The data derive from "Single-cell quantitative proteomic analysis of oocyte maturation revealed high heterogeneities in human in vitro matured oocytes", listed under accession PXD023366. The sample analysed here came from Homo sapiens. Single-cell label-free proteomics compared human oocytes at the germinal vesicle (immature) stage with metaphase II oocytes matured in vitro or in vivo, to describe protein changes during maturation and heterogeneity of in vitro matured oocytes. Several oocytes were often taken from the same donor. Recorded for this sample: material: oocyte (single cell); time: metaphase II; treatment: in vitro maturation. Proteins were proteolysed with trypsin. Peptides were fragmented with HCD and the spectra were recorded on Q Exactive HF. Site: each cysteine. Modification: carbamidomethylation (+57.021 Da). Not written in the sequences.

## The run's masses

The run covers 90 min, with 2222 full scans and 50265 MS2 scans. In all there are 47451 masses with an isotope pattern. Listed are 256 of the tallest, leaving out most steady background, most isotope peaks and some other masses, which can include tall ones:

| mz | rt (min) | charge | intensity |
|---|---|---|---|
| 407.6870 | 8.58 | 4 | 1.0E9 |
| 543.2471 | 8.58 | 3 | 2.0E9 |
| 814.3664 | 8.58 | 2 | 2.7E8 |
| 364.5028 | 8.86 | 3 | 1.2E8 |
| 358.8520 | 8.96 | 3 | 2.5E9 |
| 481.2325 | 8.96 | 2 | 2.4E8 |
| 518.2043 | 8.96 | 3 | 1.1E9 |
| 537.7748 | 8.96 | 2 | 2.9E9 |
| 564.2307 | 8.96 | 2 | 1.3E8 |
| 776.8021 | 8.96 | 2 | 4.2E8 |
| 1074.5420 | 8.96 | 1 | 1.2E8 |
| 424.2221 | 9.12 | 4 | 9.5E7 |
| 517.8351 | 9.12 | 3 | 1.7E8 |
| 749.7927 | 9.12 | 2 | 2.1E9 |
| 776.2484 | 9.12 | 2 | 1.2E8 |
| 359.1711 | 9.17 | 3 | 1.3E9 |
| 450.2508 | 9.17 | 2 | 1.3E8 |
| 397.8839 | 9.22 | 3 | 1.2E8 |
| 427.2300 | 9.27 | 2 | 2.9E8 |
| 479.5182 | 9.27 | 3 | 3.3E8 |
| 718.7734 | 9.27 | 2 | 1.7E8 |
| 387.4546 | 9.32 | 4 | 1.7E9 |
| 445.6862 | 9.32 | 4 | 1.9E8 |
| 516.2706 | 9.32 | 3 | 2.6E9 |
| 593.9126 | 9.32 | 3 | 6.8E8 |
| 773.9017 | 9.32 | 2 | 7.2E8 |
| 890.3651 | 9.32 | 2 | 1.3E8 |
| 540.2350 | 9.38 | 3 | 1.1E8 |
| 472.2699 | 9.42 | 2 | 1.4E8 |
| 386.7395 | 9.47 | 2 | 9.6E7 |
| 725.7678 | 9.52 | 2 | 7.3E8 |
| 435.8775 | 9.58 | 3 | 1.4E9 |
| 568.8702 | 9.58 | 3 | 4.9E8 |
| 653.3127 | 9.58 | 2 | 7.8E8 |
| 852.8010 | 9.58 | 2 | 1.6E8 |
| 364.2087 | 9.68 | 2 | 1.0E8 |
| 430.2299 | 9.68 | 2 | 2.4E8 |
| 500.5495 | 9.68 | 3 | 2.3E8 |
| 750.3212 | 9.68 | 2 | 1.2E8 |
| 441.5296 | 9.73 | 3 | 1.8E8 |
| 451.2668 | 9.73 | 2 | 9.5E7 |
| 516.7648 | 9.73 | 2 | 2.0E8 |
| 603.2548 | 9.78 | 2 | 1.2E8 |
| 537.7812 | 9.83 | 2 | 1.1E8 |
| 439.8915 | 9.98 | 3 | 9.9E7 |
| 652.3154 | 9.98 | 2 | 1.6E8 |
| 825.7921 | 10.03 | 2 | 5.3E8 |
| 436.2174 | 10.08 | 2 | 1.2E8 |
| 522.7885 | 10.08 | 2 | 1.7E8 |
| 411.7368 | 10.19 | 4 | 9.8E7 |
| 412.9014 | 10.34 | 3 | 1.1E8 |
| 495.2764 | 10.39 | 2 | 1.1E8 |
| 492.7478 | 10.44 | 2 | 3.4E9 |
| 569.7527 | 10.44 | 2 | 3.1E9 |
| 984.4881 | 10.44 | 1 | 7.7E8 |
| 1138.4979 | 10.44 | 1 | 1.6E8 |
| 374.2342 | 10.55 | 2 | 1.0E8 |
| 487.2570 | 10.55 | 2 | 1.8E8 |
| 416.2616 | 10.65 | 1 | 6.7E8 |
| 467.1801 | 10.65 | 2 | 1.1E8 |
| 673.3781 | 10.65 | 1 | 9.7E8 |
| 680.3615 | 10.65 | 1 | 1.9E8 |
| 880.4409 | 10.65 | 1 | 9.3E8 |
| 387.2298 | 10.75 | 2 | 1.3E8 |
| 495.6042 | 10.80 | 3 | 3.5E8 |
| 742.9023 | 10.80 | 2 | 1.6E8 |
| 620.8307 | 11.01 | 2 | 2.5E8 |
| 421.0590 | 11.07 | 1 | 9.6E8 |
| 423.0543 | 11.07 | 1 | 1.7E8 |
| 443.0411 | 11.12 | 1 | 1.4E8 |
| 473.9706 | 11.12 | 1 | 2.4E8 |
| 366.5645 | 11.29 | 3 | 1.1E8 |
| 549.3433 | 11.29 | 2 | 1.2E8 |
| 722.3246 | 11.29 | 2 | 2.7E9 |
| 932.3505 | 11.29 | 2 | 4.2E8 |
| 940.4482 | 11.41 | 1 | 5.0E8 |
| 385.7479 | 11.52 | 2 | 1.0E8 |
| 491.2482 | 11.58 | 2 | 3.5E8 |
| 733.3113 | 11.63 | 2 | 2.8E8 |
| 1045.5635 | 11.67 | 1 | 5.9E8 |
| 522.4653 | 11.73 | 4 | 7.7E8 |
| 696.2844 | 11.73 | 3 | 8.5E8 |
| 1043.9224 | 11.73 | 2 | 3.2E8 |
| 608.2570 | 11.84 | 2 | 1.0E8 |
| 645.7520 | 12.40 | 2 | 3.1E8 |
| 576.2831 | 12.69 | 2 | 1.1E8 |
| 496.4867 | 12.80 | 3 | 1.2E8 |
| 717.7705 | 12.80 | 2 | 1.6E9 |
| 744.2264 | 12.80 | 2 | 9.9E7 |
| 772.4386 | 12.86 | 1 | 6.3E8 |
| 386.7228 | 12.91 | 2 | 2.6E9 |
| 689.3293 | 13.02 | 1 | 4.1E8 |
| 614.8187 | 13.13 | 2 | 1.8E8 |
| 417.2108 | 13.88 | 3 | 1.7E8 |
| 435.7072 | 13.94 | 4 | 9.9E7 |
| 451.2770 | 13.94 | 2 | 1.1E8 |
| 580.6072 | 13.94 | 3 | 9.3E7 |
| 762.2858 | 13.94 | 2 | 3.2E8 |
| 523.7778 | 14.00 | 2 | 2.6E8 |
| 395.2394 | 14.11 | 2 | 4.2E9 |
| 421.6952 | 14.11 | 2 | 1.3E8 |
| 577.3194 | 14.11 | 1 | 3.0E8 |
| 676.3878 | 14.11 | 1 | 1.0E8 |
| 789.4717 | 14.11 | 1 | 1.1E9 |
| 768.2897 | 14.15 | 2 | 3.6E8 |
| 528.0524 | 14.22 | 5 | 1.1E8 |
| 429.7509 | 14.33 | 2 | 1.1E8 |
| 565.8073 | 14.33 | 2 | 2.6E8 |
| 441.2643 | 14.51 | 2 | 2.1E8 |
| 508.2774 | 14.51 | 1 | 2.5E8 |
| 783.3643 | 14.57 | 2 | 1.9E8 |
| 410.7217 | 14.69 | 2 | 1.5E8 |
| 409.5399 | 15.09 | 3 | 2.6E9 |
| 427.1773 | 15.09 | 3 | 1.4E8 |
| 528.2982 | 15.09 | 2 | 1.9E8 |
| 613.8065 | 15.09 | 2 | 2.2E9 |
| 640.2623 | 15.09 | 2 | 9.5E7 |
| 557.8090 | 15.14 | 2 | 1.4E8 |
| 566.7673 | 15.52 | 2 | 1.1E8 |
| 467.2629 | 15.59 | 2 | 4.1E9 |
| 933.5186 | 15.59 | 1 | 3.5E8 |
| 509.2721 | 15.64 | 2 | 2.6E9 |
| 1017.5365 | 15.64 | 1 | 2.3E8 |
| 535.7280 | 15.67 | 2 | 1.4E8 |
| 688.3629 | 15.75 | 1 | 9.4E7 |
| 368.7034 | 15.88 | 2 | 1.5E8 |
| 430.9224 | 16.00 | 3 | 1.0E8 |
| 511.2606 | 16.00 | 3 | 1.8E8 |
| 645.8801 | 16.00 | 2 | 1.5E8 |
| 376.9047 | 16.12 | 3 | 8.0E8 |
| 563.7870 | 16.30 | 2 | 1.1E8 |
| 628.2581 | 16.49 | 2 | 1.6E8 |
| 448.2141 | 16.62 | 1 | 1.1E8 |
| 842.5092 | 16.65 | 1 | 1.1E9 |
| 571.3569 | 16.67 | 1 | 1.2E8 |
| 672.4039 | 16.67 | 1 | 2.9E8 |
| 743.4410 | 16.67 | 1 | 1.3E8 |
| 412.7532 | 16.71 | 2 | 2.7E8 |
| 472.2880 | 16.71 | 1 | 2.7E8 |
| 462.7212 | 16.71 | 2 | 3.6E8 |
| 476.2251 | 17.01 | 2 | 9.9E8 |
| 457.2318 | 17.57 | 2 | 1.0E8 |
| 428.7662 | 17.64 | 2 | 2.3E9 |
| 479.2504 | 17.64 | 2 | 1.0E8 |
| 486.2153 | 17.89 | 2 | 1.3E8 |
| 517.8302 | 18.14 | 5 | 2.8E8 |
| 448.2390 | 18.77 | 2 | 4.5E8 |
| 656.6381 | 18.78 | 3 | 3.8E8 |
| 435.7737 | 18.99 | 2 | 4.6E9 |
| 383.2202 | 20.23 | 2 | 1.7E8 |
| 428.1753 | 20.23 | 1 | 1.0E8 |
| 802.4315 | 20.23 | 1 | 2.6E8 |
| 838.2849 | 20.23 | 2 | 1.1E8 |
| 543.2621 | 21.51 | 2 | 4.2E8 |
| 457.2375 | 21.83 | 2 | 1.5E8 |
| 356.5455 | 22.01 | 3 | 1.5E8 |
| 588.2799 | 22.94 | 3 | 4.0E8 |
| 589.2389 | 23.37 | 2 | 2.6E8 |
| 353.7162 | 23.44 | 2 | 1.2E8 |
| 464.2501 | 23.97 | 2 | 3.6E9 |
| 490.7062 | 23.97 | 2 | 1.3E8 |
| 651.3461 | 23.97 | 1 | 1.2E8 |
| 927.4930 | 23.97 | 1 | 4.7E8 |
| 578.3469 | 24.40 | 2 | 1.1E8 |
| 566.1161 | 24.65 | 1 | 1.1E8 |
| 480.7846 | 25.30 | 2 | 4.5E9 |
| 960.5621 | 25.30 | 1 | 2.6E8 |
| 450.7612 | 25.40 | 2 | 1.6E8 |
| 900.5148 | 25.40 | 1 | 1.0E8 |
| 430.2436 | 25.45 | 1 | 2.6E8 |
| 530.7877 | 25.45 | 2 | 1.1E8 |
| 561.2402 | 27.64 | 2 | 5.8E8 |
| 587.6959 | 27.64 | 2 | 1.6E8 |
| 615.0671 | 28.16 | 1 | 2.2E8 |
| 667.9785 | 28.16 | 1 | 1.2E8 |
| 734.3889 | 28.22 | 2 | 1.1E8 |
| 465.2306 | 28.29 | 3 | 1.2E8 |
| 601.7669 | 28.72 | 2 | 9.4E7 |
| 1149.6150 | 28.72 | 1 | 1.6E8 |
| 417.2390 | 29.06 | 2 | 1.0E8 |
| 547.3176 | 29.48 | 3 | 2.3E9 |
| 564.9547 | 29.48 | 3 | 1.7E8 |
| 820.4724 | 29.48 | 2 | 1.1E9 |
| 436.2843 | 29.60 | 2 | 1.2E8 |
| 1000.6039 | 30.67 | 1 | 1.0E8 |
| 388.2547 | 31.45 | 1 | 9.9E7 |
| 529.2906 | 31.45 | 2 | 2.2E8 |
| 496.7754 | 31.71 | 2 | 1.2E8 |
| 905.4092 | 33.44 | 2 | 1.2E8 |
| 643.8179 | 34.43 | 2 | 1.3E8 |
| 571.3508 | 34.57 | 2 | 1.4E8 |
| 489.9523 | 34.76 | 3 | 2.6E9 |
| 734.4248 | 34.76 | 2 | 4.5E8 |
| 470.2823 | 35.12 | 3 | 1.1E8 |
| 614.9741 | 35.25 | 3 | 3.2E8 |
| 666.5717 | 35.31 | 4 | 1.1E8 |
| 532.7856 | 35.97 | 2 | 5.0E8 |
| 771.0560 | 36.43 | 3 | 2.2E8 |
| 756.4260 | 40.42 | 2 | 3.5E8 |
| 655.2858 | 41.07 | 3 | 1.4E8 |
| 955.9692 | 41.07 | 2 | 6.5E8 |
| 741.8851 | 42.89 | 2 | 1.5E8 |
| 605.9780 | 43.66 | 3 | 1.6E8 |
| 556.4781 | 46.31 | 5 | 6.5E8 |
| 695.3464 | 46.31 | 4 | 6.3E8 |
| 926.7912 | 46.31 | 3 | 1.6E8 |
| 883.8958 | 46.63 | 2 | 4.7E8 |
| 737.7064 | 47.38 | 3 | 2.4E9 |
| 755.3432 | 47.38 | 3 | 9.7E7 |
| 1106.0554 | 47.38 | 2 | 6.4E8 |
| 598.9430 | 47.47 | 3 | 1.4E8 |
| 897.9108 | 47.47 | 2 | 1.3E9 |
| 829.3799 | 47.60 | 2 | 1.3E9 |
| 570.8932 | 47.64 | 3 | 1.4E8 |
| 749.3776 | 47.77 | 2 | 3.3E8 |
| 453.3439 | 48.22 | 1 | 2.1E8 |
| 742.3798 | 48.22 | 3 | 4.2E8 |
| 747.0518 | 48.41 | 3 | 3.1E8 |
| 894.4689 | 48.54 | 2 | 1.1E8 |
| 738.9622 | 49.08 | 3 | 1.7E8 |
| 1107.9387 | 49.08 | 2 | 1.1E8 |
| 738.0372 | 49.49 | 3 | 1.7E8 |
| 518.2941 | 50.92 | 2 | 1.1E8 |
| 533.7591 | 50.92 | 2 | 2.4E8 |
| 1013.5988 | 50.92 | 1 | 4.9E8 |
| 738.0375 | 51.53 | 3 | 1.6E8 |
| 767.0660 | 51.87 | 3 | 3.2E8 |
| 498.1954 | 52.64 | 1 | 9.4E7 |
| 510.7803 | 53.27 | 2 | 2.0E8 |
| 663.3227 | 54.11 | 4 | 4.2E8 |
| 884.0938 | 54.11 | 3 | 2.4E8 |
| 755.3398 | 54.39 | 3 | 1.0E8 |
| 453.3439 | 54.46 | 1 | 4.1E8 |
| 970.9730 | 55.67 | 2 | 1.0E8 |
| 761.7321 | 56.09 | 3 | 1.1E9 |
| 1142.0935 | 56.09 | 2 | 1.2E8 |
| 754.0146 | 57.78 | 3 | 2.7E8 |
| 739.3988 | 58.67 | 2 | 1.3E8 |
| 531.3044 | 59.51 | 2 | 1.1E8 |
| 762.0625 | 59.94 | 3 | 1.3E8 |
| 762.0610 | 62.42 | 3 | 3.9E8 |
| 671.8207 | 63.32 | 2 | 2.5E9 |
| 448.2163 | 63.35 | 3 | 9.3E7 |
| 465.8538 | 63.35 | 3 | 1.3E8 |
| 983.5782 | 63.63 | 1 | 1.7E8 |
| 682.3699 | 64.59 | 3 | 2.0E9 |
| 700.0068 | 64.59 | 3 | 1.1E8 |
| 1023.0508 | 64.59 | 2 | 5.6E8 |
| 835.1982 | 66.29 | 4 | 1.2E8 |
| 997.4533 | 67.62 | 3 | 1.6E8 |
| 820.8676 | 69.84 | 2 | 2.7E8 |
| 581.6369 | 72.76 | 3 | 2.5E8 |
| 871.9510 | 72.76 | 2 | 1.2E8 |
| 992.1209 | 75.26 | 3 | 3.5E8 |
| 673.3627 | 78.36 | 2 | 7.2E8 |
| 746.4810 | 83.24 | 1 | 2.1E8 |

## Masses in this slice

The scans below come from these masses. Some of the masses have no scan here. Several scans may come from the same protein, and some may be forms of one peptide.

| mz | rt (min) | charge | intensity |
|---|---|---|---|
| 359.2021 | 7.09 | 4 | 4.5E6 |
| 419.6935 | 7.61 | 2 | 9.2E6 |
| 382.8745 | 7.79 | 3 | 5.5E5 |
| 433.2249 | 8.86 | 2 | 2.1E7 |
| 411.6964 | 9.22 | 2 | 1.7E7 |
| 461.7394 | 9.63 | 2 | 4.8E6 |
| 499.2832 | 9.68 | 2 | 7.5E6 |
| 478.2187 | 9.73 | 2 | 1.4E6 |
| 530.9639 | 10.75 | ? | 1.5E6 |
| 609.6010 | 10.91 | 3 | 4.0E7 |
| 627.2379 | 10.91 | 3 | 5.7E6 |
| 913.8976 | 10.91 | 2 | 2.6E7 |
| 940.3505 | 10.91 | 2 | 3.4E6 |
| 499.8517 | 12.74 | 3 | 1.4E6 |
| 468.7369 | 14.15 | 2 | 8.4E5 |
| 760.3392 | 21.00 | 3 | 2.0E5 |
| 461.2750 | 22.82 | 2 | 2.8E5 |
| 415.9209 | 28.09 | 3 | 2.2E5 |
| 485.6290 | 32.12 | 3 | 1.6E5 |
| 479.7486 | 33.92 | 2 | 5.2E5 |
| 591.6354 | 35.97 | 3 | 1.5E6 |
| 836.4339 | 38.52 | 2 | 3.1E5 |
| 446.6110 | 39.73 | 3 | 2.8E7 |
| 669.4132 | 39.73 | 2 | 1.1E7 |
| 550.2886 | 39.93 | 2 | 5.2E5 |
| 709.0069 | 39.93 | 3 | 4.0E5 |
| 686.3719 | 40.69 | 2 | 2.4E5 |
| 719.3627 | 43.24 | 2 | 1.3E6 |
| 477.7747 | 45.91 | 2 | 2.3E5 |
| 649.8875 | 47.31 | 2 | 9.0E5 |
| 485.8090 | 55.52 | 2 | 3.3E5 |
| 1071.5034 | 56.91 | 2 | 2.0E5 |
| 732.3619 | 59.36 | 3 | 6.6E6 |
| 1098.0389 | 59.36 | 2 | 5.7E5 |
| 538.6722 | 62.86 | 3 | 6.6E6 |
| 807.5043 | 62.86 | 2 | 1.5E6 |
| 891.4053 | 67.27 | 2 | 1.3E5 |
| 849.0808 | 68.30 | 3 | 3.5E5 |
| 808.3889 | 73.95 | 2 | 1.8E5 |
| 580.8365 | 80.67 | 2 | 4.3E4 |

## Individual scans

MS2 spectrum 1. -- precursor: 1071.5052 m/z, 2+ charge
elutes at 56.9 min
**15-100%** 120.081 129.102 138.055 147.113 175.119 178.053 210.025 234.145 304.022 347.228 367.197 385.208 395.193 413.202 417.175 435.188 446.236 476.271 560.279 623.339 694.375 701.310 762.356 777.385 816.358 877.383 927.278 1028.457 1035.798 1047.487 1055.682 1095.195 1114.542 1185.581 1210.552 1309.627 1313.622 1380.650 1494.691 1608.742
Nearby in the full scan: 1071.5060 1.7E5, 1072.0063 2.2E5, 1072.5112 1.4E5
Peptide matches:
  ETFGVNNAVYGIDAMNPSSR [probable]
Explained peaks:
120.081,Imm-F
175.119,y1
417.175,b4-H2O
435.188,b4
446.236,y4
560.279,y5
816.358,b8-NH3
877.383,y8
1047.487,y10
1210.552,y11
1309.627,y12
1380.650,b13
1494.691,y14
1608.742,y15

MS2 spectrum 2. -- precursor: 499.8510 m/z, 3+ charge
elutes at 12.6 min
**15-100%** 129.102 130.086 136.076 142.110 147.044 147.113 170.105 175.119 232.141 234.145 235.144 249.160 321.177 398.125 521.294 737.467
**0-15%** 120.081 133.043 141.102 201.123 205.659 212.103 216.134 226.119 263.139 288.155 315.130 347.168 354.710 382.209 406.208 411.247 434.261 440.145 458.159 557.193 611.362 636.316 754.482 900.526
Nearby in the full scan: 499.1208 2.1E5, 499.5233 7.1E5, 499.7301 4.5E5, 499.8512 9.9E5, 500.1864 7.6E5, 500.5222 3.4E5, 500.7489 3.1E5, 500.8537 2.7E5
Peptide matches: unassigned

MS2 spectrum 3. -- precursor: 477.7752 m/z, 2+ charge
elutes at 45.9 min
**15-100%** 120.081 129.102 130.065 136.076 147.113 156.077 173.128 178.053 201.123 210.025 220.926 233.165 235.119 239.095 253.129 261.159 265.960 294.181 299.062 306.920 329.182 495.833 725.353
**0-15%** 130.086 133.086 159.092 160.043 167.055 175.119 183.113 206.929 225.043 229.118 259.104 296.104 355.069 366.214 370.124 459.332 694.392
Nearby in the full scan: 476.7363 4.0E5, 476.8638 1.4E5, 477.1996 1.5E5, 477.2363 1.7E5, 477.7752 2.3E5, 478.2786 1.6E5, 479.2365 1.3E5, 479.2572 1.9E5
Peptide matches:
  LFTVQIPH [probable]
Source protein: Guanine nucleotide-exchange factor SEC12 (PREB, Q9HCU5)
Explained peaks:
120.081,Imm-F
156.077,y1
233.165,a2
235.119,y2-H2O
253.129,y2
261.159,b2
329.182,internal-TVQ
366.214,y3
694.392,y6

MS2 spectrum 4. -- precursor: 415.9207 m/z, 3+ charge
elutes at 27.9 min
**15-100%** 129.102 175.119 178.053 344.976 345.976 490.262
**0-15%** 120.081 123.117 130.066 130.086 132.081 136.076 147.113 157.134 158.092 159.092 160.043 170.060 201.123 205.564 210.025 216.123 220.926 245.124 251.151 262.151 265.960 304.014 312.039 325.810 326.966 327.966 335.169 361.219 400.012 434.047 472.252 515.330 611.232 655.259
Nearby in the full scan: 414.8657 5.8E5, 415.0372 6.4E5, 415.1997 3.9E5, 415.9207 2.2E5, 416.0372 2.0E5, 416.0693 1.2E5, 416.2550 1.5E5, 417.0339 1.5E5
Peptide matches:
  WLHHLSVLLK [uncertain]
Source protein: Phosphatidylinositol-3,5-bisphosphate 3-phosphatase MTMR3 (MTMR3, Q13615), if the peptide is right
Explained peaks:
129.102,y1-H2O
130.086,y1-NH3
147.113,y1
159.092,Imm-W

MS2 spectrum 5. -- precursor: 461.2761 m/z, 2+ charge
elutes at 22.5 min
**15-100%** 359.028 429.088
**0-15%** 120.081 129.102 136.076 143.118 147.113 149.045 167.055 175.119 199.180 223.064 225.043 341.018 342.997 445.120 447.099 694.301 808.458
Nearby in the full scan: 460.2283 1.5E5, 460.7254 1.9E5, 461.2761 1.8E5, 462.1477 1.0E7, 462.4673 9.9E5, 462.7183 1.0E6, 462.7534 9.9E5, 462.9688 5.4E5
Peptide matches:
  IGIYQSLK [probable]
Source protein: Brain mitochondrial carrier protein 1 (SLC25A14, O95258)
Explained peaks:
129.102,y1-H2O
136.076,Imm-Y
143.118,a2
147.113,y1
808.458,y7

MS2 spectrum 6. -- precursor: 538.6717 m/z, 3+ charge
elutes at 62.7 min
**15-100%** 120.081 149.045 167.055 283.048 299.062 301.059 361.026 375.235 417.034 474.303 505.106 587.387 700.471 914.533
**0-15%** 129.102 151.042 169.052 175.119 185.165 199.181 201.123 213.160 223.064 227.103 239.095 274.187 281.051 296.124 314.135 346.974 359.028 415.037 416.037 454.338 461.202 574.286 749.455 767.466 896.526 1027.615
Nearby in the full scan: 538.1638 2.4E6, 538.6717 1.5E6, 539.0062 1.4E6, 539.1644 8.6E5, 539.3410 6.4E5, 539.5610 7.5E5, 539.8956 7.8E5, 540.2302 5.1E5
Peptide matches:
  KVLLPESFLIVTVR [secure]
Source protein: NACHT, LRR and PYD domains-containing protein 5 (NLRP5, P59047)
Explained peaks:
120.081,Imm-F
175.119,y1
274.187,y2
296.124,internal-PES-H2O
314.135,internal-PES
375.235,y3
454.338,b4
461.202,internal-PESF
474.303,y4
574.286,internal-PESFL
587.387,y5
700.471,y6
749.455,b7-H2O
767.466,b7
896.526,b8-H2O
914.533,b8
1027.615,b9

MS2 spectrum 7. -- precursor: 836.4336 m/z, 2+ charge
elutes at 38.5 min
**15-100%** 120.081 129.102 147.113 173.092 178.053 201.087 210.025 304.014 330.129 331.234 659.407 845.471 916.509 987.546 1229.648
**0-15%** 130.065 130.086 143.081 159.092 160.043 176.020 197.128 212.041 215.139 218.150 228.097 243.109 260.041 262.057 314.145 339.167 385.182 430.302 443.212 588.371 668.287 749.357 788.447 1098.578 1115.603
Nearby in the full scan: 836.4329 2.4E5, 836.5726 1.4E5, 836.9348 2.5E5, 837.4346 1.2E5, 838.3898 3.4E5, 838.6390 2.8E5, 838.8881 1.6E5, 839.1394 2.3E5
Peptide matches:
  AEQ[+0.9840]INQAAGEASAVLAK [secure]
Source protein: Stomatin-like protein 2, mitochondrial (STOML2, Q9UJZ1)
Explained peaks:
129.102,y1-H2O
130.086,y1-NH3
143.081,internal-AA
147.113,y1
173.092,a2
201.087,b2
218.150,y2
243.109,internal-NQ
314.145,internal-NQA
330.129,b3
331.234,y3
385.182,internal-NQAA
430.302,y4
443.212,b4
588.371,y6
659.407,y7
668.287,b6-NH3
788.447,y8
845.471,y9
916.509,y10
987.546,y11
1098.578,y12-NH3
1115.603,y12
1229.648,y13

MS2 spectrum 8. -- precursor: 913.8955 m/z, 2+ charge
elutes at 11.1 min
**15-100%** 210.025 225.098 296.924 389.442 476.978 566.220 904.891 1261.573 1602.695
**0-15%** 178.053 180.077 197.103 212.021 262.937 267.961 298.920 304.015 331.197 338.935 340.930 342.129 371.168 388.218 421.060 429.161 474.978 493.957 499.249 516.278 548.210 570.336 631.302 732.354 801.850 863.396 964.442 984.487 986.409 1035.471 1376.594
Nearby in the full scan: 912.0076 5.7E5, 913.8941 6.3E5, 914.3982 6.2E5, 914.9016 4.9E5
Peptide matches:
  HSPEDPEATMTDQGPSK [secure]
Source protein: NACHT, LRR and PYD domains-containing protein 5 (NLRP5, P59047)
Explained peaks:
197.103,a2
225.098,b2
331.197,y3
342.129,internal-PED
388.218,y4
429.161,internal-SPED
499.249,y5-NH3
516.278,y5
548.210,b5-H2O
566.220,b5
631.302,y6
732.354,y7
801.850,y15^2
863.396,y8
904.891,parent-H2O^2
964.442,y9
1035.471,y10
1261.573,y12
1376.594,y13
1602.695,y15

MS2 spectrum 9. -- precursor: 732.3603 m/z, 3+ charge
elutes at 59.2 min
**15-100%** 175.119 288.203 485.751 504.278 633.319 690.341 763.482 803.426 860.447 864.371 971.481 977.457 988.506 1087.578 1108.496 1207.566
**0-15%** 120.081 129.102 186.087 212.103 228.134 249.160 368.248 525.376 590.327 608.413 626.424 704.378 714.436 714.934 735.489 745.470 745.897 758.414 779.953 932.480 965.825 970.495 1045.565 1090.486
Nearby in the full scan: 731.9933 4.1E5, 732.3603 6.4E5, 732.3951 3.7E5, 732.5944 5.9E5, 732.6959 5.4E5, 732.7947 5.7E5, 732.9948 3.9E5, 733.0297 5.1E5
Peptide matches:
  KSVFDGDDLMVQGLGESELR [secure]
Source protein: NACHT, LRR and PYD domains-containing protein 5 (NLRP5, P59047)
Explained peaks:
120.081,Imm-F
175.119,y1
186.087,internal-QG
228.134,internal-VQ
288.203,y2
485.751,y9-H2O^2
504.278,y4
633.319,y5
690.341,y6
803.426,y7
860.447,y8
864.371,b8
970.495,y9-H2O
971.481,y9-NH3
977.457,b9
988.506,y9
1087.578,y10
1090.486,b10-H2O
1108.496,b10
1207.566,b11

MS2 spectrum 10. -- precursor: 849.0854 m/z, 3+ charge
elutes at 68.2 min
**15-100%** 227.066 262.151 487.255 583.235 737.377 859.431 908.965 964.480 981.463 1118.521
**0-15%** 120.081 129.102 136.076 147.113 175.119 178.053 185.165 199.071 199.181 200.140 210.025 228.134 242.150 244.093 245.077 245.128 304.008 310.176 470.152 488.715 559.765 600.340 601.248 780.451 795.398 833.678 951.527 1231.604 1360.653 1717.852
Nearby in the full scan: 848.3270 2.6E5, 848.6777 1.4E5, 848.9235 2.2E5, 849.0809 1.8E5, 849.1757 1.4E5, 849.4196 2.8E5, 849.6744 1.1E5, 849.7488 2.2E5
Peptide matches:
  EDENLQVPFLELHGESTEFVGR [probable]
Source protein: Phosphatidylinositol-3,5-bisphosphate 3-phosphatase MTMR3 (MTMR3, Q13615)
Explained peaks:
120.081,Imm-F
175.119,y1
200.140,internal-NL-CO
227.066,b2-H2O
228.134,internal-NL
242.150,internal-LQ
244.093,internal-EN
245.077,b2
245.128,internal-PF
470.152,b4-H2O
487.255,internal-PFLE
559.765,y10^2
583.235,b5-H2O
600.340,internal-PFLEL
601.248,b5
737.377,y13^2
795.398,y7
859.431,y15^2
908.965,y16^2
964.480,y17-NH3^2
981.463,y9
1118.521,y10
1231.604,y11
1360.653,y12
1717.852,y15

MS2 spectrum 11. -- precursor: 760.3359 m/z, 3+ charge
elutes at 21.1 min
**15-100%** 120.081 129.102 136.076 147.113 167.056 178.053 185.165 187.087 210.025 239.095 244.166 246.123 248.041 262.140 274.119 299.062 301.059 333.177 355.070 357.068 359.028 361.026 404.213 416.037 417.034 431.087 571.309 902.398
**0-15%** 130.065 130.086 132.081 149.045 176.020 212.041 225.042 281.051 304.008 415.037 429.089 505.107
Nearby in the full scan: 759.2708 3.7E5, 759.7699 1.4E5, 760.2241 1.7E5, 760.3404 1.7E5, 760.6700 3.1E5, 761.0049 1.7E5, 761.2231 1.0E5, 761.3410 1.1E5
Peptide matches:
  SWTTPMCEEQDSKQPETPK [probable]
Source protein: Caprin-2 (CAPRIN2, Q6IMN6)
Explained peaks:
129.102,y1-H2O
130.086,y1-NH3
147.113,y1
244.166,y2
246.123,a2
274.119,b2
571.309,y5
902.398,y15^2

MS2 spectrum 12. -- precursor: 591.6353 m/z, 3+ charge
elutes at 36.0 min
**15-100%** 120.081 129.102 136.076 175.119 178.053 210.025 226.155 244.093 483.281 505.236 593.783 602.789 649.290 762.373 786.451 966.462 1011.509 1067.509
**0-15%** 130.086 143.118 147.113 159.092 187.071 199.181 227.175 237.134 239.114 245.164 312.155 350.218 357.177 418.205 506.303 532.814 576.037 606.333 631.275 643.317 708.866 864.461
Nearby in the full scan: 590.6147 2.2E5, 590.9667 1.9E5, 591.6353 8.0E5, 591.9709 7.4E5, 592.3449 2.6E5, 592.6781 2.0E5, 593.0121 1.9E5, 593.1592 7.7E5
Peptide matches:
  GGELLVHTGFLGSSQDR [secure]
Source protein: Type-1 angiotensin II receptor-associated protein (AGTRAP, Q6RW13)
Explained peaks:
120.081,Imm-F
175.119,y1
187.071,internal-GE
199.181,internal-LL-CO
227.175,internal-LL
237.134,internal-VH
239.114,internal-HT
244.093,b3
350.218,internal-LVH
357.177,b4
418.205,y3
505.236,y4
593.783,y11-H2O^2
602.789,y11^2
631.275,y6-H2O
643.317,y12-H2O^2
649.290,y6
708.866,y13^2
762.373,y7
864.461,b9
966.462,y9
1067.509,y10

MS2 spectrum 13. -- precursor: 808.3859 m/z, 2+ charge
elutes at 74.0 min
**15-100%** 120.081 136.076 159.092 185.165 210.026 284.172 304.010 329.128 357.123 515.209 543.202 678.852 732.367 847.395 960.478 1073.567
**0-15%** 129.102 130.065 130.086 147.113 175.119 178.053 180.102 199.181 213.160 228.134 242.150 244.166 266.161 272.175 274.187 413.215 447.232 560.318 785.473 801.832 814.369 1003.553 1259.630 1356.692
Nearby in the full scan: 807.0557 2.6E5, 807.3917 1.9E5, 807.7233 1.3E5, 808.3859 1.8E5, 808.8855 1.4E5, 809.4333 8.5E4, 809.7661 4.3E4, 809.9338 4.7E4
Peptide matches:
  CN[-17.0265]VWILDGDLYHK [favoured]
Source protein: Cytoplasmic dynein 1 light intermediate chain 1 (DYNC1LI1, Q9Y6G9) (or a close relative), if the peptide is right
Explained peaks:
129.102,y1-H2O
130.086,y1-NH3
136.076,Imm-Y
147.113,y1
159.092,Imm-W
266.161,y2-H2O
284.172,y2
329.128,a3
357.123,b3
447.232,y3
515.209,a4
543.202,b4
560.318,y4
732.367,y6
847.395,y7
960.478,y8
1073.567,y9
1259.630,y10

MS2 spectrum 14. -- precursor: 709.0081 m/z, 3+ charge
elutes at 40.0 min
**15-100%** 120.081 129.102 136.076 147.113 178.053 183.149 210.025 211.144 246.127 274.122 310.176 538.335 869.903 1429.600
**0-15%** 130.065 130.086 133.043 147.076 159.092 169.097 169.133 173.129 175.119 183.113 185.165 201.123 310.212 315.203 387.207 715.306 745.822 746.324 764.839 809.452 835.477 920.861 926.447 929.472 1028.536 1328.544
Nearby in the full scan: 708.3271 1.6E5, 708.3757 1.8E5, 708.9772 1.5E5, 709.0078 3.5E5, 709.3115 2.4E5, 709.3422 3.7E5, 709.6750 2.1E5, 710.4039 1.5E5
Peptide matches:
  CILPLVTSGDEEEEKDYK [probable]
Source protein: Endoplasmic reticulum lectin 1 (ERLEC1, Q96DZ1)
Explained peaks:
129.102,y1-H2O
130.086,y1-NH3
133.043,a1
136.076,Imm-Y
147.076,y2-NH3^2
147.113,y1
173.129,internal-VT-CO
183.113,internal-VT-H2O
183.149,internal-LP-CO
201.123,internal-VT
211.144,internal-LP
246.127,a2
274.122,b2
310.176,y2
310.212,internal-PLV
387.207,b3
715.306,y12^2
764.839,y13^2
869.903,y15^2
926.447,y16^2
1328.544,y11
1429.600,y12

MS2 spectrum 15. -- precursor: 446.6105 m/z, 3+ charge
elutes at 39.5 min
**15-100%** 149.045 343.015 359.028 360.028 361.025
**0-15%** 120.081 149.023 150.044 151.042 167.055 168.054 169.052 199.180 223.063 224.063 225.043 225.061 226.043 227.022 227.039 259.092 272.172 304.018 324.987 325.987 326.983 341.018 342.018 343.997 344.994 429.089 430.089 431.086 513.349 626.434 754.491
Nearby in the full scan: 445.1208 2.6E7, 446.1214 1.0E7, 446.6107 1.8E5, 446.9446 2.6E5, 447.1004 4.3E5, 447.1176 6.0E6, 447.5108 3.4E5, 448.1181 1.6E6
Peptide matches:
  LLEEVQLLKPR [probable]
Source protein: NACHT, LRR and PYD domains-containing protein 5 (NLRP5, P59047)
Explained peaks:
199.180,a2
272.172,y2
513.349,y4
626.434,y5
754.491,y6

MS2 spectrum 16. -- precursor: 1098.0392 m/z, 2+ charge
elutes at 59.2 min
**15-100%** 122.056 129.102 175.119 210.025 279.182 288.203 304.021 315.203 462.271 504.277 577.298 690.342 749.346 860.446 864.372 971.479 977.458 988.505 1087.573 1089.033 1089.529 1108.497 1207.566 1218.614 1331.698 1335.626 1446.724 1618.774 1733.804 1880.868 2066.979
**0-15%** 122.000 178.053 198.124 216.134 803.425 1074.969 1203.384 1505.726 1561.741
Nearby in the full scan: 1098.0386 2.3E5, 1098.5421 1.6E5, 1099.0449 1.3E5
The same neutral mass as scan 9, in a different charge state and at about the same time. Recurring here: scan 9's y1, y2, y4, y6, y7, y8, y9 and y10.
Peptide matches:
  KSVFDGDDLMVQGLGESELR [secure]
Source protein: NACHT, LRR and PYD domains-containing protein 5 (NLRP5, P59047)
Explained peaks:
175.119,y1
198.124,b2-H2O
216.134,b2
288.203,y2
315.203,b3
462.271,b4
504.277,y4
577.298,b5
690.342,y6
749.346,b7
803.425,y7
860.446,y8
864.372,b8
971.479,y9-NH3
977.458,b9
988.505,y9
1087.573,y10
1089.033,parent-H2O^2
1089.529,parent-NH3^2
1108.497,b10
1207.566,b11
1218.614,y11
1331.698,y12
1335.626,b12
1446.724,y13
1505.726,b14
1561.741,y14
1618.774,y15
1733.804,y16
1880.868,y17
2066.979,y19

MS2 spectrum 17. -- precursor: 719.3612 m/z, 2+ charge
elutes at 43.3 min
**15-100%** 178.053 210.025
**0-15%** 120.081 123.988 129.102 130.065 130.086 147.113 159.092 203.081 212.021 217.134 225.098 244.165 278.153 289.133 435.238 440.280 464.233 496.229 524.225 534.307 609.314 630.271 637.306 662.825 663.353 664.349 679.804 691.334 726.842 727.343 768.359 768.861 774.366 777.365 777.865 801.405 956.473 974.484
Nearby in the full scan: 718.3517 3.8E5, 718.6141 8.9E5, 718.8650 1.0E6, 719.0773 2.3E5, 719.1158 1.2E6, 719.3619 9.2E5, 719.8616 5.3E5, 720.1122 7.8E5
Peptide matches:
  [-17.0265]-QAGFHIHSLWMK [secure]
Source protein: NACHT, LRR and PYD domains-containing protein 5 (NLRP5, P59047)
Explained peaks:
120.081,Imm-F
129.102,y1-H2O
130.086,y1-NH3
147.113,y1
159.092,Imm-W
278.153,y2
464.233,y3
496.229,a5
524.225,b5
609.314,a6
637.306,b6
664.349,y5
774.366,b7
801.405,y6
956.473,b9-H2O
974.484,b9

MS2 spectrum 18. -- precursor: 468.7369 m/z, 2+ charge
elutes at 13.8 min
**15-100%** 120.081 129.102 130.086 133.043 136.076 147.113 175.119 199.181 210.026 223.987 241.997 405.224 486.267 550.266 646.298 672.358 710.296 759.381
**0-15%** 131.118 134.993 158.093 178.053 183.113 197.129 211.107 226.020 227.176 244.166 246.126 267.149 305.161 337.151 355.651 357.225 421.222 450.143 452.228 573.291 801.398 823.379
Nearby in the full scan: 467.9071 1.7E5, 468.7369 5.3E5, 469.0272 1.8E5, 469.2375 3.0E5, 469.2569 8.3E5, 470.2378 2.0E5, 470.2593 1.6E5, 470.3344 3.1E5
Peptide matches:
  LLCEVM[+15.9949]R [secure]
Source protein: NACHT, LRR and PYD domains-containing protein 5 (NLRP5, P59047)
Explained peaks:
133.043,Imm-C(cam)
158.093,y1-NH3
175.119,y1
199.181,a2
227.176,b2
355.651,y5^2
357.225,y3-CH4SO
421.222,y3
486.267,y4-CH4SO
550.266,y4
646.298,y5-CH4SO
710.296,y5
759.381,y6-CH4SO
823.379,y6

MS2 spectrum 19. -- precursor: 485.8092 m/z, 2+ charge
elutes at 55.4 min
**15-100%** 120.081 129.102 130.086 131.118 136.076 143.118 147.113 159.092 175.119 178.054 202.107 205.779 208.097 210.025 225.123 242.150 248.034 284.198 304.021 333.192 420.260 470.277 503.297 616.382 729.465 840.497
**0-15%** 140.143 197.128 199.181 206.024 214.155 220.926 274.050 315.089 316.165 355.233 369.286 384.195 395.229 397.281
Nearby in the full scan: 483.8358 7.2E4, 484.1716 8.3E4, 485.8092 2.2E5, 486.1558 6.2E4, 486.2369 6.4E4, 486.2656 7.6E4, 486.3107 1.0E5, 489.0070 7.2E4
Peptide matches:
  LQIIGLWK [secure]
Source protein: NACHT, LRR and PYD domains-containing protein 5 (NLRP5, P59047)
Explained peaks:
129.102,y1-H2O
130.086,y1-NH3
147.113,y1
159.092,Imm-W
214.155,a2
225.123,b2-NH3
242.150,b2
284.198,internal-IIG
316.165,y2-NH3
333.192,y2
355.233,b3
397.281,internal-IIGL
470.277,internal-IGLW
503.297,y4
616.382,y5
729.465,y6
840.497,y7-NH3

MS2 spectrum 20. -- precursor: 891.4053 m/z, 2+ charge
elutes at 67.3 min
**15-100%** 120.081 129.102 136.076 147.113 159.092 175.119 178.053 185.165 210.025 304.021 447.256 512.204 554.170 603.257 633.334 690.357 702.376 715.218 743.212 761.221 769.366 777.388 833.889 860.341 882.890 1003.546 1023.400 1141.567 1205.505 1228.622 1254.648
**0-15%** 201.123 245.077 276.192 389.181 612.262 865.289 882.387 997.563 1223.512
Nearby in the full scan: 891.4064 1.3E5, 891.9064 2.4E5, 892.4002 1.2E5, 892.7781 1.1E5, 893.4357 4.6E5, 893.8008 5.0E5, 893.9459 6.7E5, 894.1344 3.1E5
Peptide matches:
  DESAEACPVVPLWMR, carrying a sodium ion in place of a proton (+21.982 Da) at an undetermined site [uncertain]
Source protein: NACHT, LRR and PYD domains-containing protein 5 (NLRP5, P59047), if the peptide is right
Explained peaks:
159.092,Imm-W
175.119,y1
245.077,b2
554.170,b5
702.376,y5
769.366,y13^2
833.889,y14^2
882.890,parent-NH3^2
997.563,y8
1228.622,y10

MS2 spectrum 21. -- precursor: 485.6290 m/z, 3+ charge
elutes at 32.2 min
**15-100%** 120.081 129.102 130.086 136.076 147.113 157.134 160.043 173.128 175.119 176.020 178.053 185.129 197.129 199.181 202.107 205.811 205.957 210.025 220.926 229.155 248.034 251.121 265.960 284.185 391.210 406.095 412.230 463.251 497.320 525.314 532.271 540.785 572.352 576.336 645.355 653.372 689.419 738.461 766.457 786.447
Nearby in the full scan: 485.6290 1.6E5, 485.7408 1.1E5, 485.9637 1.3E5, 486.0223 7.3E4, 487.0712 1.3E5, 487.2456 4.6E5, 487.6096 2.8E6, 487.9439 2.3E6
Peptide matches:
  RSPALQILLTNTK [secure]
Source protein: Mevalonate kinase (MVK, Q03426)
Explained peaks:
129.102,y1-H2O
130.086,y1-NH3
147.113,y1
412.230,b4
463.251,y4
497.320,a5
525.314,b5
576.336,y5
653.372,b6
689.419,y6
738.461,a7
766.457,b7

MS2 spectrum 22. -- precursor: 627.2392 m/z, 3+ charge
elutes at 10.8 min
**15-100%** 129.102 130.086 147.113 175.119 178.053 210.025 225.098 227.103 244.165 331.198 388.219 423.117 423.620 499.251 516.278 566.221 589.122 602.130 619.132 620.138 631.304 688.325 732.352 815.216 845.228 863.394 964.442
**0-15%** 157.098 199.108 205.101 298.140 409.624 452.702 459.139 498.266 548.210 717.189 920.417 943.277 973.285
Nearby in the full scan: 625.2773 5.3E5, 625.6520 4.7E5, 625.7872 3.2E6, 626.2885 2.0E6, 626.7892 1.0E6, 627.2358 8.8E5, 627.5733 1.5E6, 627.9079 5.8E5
Compared with scan 8, this peptide measures about 52.92 Da heavier. Recurring here: scan 8's b2, y3, y4, y5, y6, y7, y8 and y9. Shifted by that mass: scan 8's b5 to 619.132.
Peptide matches:
  HSPEDPEATMTDQGPSK + an iron(III) ion in place of three protons (+52.911 Da) (site open) [probable]
Source protein: NACHT, LRR and PYD domains-containing protein 5 (NLRP5, P59047)
Explained peaks:
129.102,y1-H2O
130.086,y1-NH3
147.113,y1
157.098,y3-H2O^2
199.108,internal-PE-CO
225.098,b2
227.103,internal-PE
298.140,internal-PEA
331.198,y3
388.219,y4
423.117,b7^2
498.266,y5-H2O
499.251,y5-NH3
516.278,y5
619.132,b5
631.304,y6
732.352,y7
845.228,b7
863.394,y8
964.442,y9

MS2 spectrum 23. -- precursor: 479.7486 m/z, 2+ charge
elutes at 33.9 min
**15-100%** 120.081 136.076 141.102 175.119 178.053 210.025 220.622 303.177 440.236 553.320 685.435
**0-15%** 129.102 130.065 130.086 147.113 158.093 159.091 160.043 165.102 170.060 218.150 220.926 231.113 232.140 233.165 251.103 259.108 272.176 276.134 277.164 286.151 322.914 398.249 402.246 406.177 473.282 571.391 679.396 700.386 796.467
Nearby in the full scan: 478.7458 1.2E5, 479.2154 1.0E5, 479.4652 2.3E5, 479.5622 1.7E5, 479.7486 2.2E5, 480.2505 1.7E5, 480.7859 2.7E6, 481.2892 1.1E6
Peptide matches:
  [-17.0265]-QFFLHQR [secure]
Source protein: F-box/WD repeat-containing protein 12 (FBXW12, Q6X9E4)
Explained peaks:
120.081,Imm-F
158.093,y1-NH3
175.119,y1
231.113,a2
259.108,b2
277.164,y4^2
286.151,y2-NH3
303.177,y2
406.177,b3
440.236,y3
553.320,y4
700.386,y5

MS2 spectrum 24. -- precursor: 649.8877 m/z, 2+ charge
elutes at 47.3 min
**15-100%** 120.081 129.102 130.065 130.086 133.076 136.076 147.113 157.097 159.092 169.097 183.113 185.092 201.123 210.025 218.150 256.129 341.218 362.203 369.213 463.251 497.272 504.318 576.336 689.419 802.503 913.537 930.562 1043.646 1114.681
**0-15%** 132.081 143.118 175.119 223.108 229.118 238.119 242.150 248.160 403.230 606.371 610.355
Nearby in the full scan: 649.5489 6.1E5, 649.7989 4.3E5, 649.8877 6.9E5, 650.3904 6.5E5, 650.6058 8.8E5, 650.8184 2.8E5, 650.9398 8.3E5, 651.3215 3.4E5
Compared with scan 21, the neutral mass is about 156.10 Da lighter. The peaks in common include scan 21's y1, y4, y5 and y6. Shifted by that mass: that scan's b4 to 256.129 (b3 here), b5 to 369.213 (b4 here), b6 to 497.272 (b5 here), b7 to 610.355 (b6 here).
Peptide matches:
  SPALQILLTNTK [secure]
Source protein: Mevalonate kinase (MVK, Q03426)
Explained peaks:
129.102,y1-H2O
130.086,y1-NH3
147.113,y1
157.097,a2
169.097,internal-PA
185.092,b2
238.119,b3-H2O
242.150,internal-LQ
248.160,y2
256.129,b3
341.218,a4
362.203,y3
369.213,b4
463.251,y4
497.272,b5
576.336,y5
606.371,y11^2
610.355,b6
689.419,y6
802.503,y7
913.537,y8-NH3
930.562,y8
1043.646,y9
1114.681,y10

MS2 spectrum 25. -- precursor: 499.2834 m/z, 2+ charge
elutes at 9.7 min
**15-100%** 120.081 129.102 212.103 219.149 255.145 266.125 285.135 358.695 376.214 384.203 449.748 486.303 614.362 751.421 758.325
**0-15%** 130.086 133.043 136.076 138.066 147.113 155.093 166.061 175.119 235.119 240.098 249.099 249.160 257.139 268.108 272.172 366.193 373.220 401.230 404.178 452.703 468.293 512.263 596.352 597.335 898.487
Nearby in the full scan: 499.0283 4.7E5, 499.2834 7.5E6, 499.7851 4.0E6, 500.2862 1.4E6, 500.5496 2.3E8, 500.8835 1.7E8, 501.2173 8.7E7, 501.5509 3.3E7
Peptide matches:
  VFHRPWR [uncertain]
  VFHPRWR [outside chance]
These differ by one swap of neighbours.
Source protein: Lymphocyte antigen 75 (LY75, O60449), if the peptide is right
Explained peaks, assuming the first:
120.081,Imm-F
175.119,y1
219.149,a2
366.193,b3-H2O
376.214,y5^2
384.203,b3
449.748,y6^2
596.352,y4-H2O
597.335,y4-NH3
614.362,y4
751.421,y5
898.487,y6

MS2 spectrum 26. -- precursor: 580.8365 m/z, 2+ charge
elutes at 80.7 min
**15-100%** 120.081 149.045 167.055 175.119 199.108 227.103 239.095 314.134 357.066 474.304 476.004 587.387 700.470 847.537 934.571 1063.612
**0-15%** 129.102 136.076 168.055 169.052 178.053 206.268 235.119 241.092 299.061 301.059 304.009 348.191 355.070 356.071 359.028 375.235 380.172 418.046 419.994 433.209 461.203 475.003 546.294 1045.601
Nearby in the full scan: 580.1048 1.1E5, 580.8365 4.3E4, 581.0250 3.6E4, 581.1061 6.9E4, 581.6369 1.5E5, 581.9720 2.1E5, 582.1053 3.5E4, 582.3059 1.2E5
Compared with scan 6, this peptide measures about 453.33 Da lighter. Recurring here: that scan's y1, y3, y4, y5 and y6. Moved by the same mass: scan 6's b7 to 314.134 (b3 here), b8 to 461.203 (b4 here).
Peptide matches:
  PESFLIVTVR [secure]
Source protein: NACHT, LRR and PYD domains-containing protein 5 (NLRP5, P59047)
Explained peaks:
120.081,Imm-F
175.119,y1
199.108,a2
227.103,b2
314.134,b3
348.191,internal-SFL
375.235,y3
433.209,a4
461.203,b4
474.304,y4
587.387,y5
700.470,y6
847.537,y7
934.571,y8
1045.601,y9-H2O
1063.612,y9

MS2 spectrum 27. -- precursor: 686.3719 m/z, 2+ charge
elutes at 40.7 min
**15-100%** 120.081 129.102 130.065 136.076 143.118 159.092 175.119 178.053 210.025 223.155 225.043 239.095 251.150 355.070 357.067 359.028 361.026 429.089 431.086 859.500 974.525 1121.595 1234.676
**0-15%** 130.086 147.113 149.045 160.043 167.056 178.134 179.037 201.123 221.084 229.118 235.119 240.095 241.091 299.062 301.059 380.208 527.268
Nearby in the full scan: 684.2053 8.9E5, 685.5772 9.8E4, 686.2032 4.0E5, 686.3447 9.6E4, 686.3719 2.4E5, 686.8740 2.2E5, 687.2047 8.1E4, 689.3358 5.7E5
Peptide matches:
  HIFDGNSLLLSR [probable]
Source protein: Piwi-like protein 3 (PIWIL3, Q7Z3Z3)
Explained peaks:
120.081,Imm-F
175.119,y1
223.155,a2
251.150,b2
380.208,b3-H2O
859.500,y8
974.525,y9
1121.595,y10
1234.676,y11

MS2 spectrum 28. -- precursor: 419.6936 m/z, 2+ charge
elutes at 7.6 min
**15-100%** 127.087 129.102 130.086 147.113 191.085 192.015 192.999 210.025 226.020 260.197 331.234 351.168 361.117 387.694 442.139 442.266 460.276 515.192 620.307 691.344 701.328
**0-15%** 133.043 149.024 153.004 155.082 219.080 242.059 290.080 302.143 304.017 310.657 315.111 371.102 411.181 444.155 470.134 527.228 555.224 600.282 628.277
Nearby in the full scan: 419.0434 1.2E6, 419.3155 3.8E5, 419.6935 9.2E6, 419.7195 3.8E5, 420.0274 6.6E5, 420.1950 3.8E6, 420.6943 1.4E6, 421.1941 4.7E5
Peptide matches:
  M[+15.9949]ACEALK [secure]
Source protein: NACHT, LRR and PYD domains-containing protein 5 (NLRP5, P59047)
Explained peaks:
129.102,y1-H2O
130.086,y1-NH3
133.043,Imm-C(cam)
147.113,y1
155.082,b2-CH4SO
191.085,a2
219.080,b2
260.197,y2
302.143,y5-NH3^2
310.657,y5^2
315.111,b3-CH4SO
331.234,y3
361.117,internal-ACE
387.694,parent-CH4SO^2
411.181,parent-NH3^2
442.266,y4-H2O
444.155,b4-CH4SO
460.276,y4
515.192,b5-CH4SO
620.307,y5
628.277,b6-CH4SO
691.344,y6

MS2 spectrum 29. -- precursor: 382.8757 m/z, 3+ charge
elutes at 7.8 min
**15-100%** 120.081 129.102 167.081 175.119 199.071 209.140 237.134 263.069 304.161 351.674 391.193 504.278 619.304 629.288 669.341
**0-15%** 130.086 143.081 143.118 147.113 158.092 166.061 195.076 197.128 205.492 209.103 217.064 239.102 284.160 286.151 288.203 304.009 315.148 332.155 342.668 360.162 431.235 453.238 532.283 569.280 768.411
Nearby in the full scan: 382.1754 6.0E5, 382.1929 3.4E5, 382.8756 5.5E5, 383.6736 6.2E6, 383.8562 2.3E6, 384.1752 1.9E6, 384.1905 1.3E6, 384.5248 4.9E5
Peptide matches:
  AAVHVHTNAAR [secure]
Source protein: Protein phosphatase 1F (PPM1F, P49593)
Explained peaks:
143.081,b2
158.092,y1-NH3
175.119,y1
431.235,y4
453.238,y8^2
532.283,y5
669.341,y6
768.411,y7

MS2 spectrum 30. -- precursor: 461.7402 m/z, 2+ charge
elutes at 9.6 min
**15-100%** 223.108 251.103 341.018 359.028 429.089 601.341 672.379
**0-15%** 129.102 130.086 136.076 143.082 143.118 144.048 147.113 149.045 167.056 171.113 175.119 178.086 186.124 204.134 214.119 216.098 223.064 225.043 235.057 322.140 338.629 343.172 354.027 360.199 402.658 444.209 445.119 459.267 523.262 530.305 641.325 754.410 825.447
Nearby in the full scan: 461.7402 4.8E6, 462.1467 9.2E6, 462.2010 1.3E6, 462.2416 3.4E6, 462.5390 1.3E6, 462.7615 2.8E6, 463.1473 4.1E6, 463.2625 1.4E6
Peptide matches:
  SYAAAVANR [secure]
Source protein: Phosphatidylinositol-3,5-bisphosphate 3-phosphatase MTMR3 (MTMR3, Q13615)
Explained peaks:
136.076,Imm-Y
143.082,internal-AA
143.118,internal-AV-CO
171.113,internal-AV
175.119,y1
214.119,internal-AAA
223.108,a2
251.103,b2
322.140,b3
343.172,y3-NH3
360.199,y3
459.267,y4
530.305,y5
601.341,y6
672.379,y7

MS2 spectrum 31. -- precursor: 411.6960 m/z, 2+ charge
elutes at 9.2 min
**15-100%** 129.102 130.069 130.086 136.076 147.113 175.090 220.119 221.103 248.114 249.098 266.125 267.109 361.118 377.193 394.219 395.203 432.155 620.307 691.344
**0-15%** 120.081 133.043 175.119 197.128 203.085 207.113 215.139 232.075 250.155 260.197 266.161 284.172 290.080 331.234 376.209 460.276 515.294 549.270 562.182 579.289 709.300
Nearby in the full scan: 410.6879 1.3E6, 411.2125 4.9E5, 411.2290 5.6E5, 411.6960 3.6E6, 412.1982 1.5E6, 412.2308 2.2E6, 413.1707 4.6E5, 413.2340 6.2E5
Relative to scan 28, this peptide measures about 16.00 Da lighter. Shared peaks include scan 28's y1, y2, y3, y4, y5 and y6. Moved by the same mass: scan 28's b2 to 203.085.
Peptide matches:
  MACEALK [secure]
Source protein: NACHT, LRR and PYD domains-containing protein 5 (NLRP5, P59047)
Explained peaks:
129.102,y1-H2O
130.086,y1-NH3
133.043,Imm-C(cam)
147.113,y1
175.090,a2
203.085,b2
260.197,y2
331.234,y3
361.118,internal-ACE
432.155,internal-ACEA
460.276,y4
620.307,y5
691.344,y6

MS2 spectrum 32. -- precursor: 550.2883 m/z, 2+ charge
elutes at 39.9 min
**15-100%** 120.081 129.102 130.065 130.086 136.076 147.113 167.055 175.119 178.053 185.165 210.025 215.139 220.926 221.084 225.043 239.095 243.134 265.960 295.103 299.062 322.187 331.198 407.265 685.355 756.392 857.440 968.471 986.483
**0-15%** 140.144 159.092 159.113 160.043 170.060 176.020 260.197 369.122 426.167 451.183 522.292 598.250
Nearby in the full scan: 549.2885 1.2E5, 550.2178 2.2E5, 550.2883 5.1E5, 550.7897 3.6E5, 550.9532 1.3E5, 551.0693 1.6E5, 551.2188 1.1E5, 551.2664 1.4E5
Peptide matches:
  IETAYDFIK [secure]
Source protein: Piwi-like protein 3 (PIWIL3, Q7Z3Z3)
Explained peaks:
120.081,Imm-F
129.102,y1-H2O
130.086,y1-NH3
136.076,Imm-Y
147.113,y1
215.139,a2
243.134,b2
260.197,y2
407.265,y3
426.167,internal-YDF
451.183,internal-TAYD
522.292,y4
685.355,y5
756.392,y6
857.440,y7
968.471,y8-H2O
986.483,y8

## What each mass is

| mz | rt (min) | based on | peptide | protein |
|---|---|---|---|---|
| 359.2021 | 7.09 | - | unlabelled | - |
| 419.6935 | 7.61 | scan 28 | M[+15.9949]ACEALK | NLRP5 |
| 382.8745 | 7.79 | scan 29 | AAVHVHTNAAR | PPM1F |
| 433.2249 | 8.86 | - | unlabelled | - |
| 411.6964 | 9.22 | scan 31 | MACEALK | NLRP5 |
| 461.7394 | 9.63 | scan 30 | SYAAAVANR | MTMR3 |
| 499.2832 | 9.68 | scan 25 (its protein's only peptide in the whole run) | VFHRPWR (uncertain) | LY75, if the peptide is right (rests on one peptide) |
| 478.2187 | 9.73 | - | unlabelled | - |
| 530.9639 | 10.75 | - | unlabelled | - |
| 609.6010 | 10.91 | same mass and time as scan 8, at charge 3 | HSPEDPEATMTDQGPSK | NLRP5 |
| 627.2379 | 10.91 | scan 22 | HSPEDPEATMTDQGPSK + an iron(III) ion in place of three protons (+52.911 Da) (site open) | NLRP5 |
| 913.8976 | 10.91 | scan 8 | HSPEDPEATMTDQGPSK | NLRP5 |
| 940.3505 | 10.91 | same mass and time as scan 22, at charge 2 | HSPEDPEATMTDQGPSK plus an iron(III) ion in place of three protons (+52.911 Da), site not determined | NLRP5 |
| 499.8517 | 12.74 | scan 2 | unlabelled | - |
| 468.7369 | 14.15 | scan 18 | LLCEVM[+15.9949]R | NLRP5 |
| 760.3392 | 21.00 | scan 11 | SWTTPMCEEQDSKQPETPK | CAPRIN2 |
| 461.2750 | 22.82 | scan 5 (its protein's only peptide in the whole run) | IGIYQSLK | SLC25A14 (rests on one peptide) |
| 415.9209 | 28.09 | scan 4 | WLHHLSVLLK (uncertain) | MTMR3, if the peptide is right |
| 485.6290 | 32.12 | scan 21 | RSPALQILLTNTK | MVK |
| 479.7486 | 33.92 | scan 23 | [-17.0265]-QFFLHQR | FBXW12 |
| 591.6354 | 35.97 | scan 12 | GGELLVHTGFLGSSQDR | AGTRAP |
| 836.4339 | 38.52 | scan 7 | AEQ[+0.9840]INQAAGEASAVLAK | STOML2 |
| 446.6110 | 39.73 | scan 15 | LLEEVQLLKPR | NLRP5 |
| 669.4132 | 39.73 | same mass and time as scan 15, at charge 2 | LLEEVQLLKPR | NLRP5 |
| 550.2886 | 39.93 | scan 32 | IETAYDFIK | PIWIL3 |
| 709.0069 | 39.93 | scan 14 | CILPLVTSGDEEEEKDYK | ERLEC1 |
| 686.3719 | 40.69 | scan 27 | HIFDGNSLLLSR | PIWIL3 |
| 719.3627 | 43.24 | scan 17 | [-17.0265]-QAGFHIHSLWMK | NLRP5 |
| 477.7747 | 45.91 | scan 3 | LFTVQIPH | PREB |
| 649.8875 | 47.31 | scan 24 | SPALQILLTNTK | MVK |
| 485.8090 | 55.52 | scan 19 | LQIIGLWK | NLRP5 |
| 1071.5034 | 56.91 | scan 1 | ETFGVNNAVYGIDAMNPSSR | - |
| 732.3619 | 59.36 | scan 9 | KSVFDGDDLMVQGLGESELR | NLRP5 |
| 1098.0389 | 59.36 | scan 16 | KSVFDGDDLMVQGLGESELR | NLRP5 |
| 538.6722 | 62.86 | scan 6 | KVLLPESFLIVTVR | NLRP5 |
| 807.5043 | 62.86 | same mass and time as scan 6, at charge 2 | KVLLPESFLIVTVR | NLRP5 |
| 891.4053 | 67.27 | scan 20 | DESAEACPVVPLWMR with a sodium ion in place of a proton (+21.982 Da); the site is not settled (only a guess) | NLRP5, if the peptide is right |
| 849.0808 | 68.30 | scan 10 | EDENLQVPFLELHGESTEFVGR | MTMR3 |
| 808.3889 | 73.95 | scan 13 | CN[-17.0265]VWILDGDLYHK (uncertain) | DYNC1LI1 (or a close relative), if the peptide is right |
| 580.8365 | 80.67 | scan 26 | PESFLIVTVR | NLRP5 |

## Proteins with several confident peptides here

- Scans 6, 8, 9, 15, 16, 17, 18, 19, 22, 26, 28 and 31: 9 peptides of NACHT, LRR and PYD domains-containing protein 5 (NLRP5, P59047). These scans cover residues 149-165, 397-410, 543-562, 623-634, 856-862, 1027-1033, 1153-1160 and 1170-1180 of its 1200 residues. Scan 20 may belong here too.
- Scans 10 and 30: 2 peptides of Phosphatidylinositol-3,5-bisphosphate 3-phosphatase MTMR3 (MTMR3, Q13615). These scans cover residues 26-47 and 319-327 of its 1198 residues. Scan 4 may belong here too.
- Scans 21 and 24: 2 peptides of Mevalonate kinase (MVK, Q03426). These scans cover residues 226-238 of its 396 residues.
- Scans 27 and 32: 2 peptides of Piwi-like protein 3 (PIWIL3, Q7Z3Z3). These scans cover residues 174-185 and 291-299 of its 882 residues.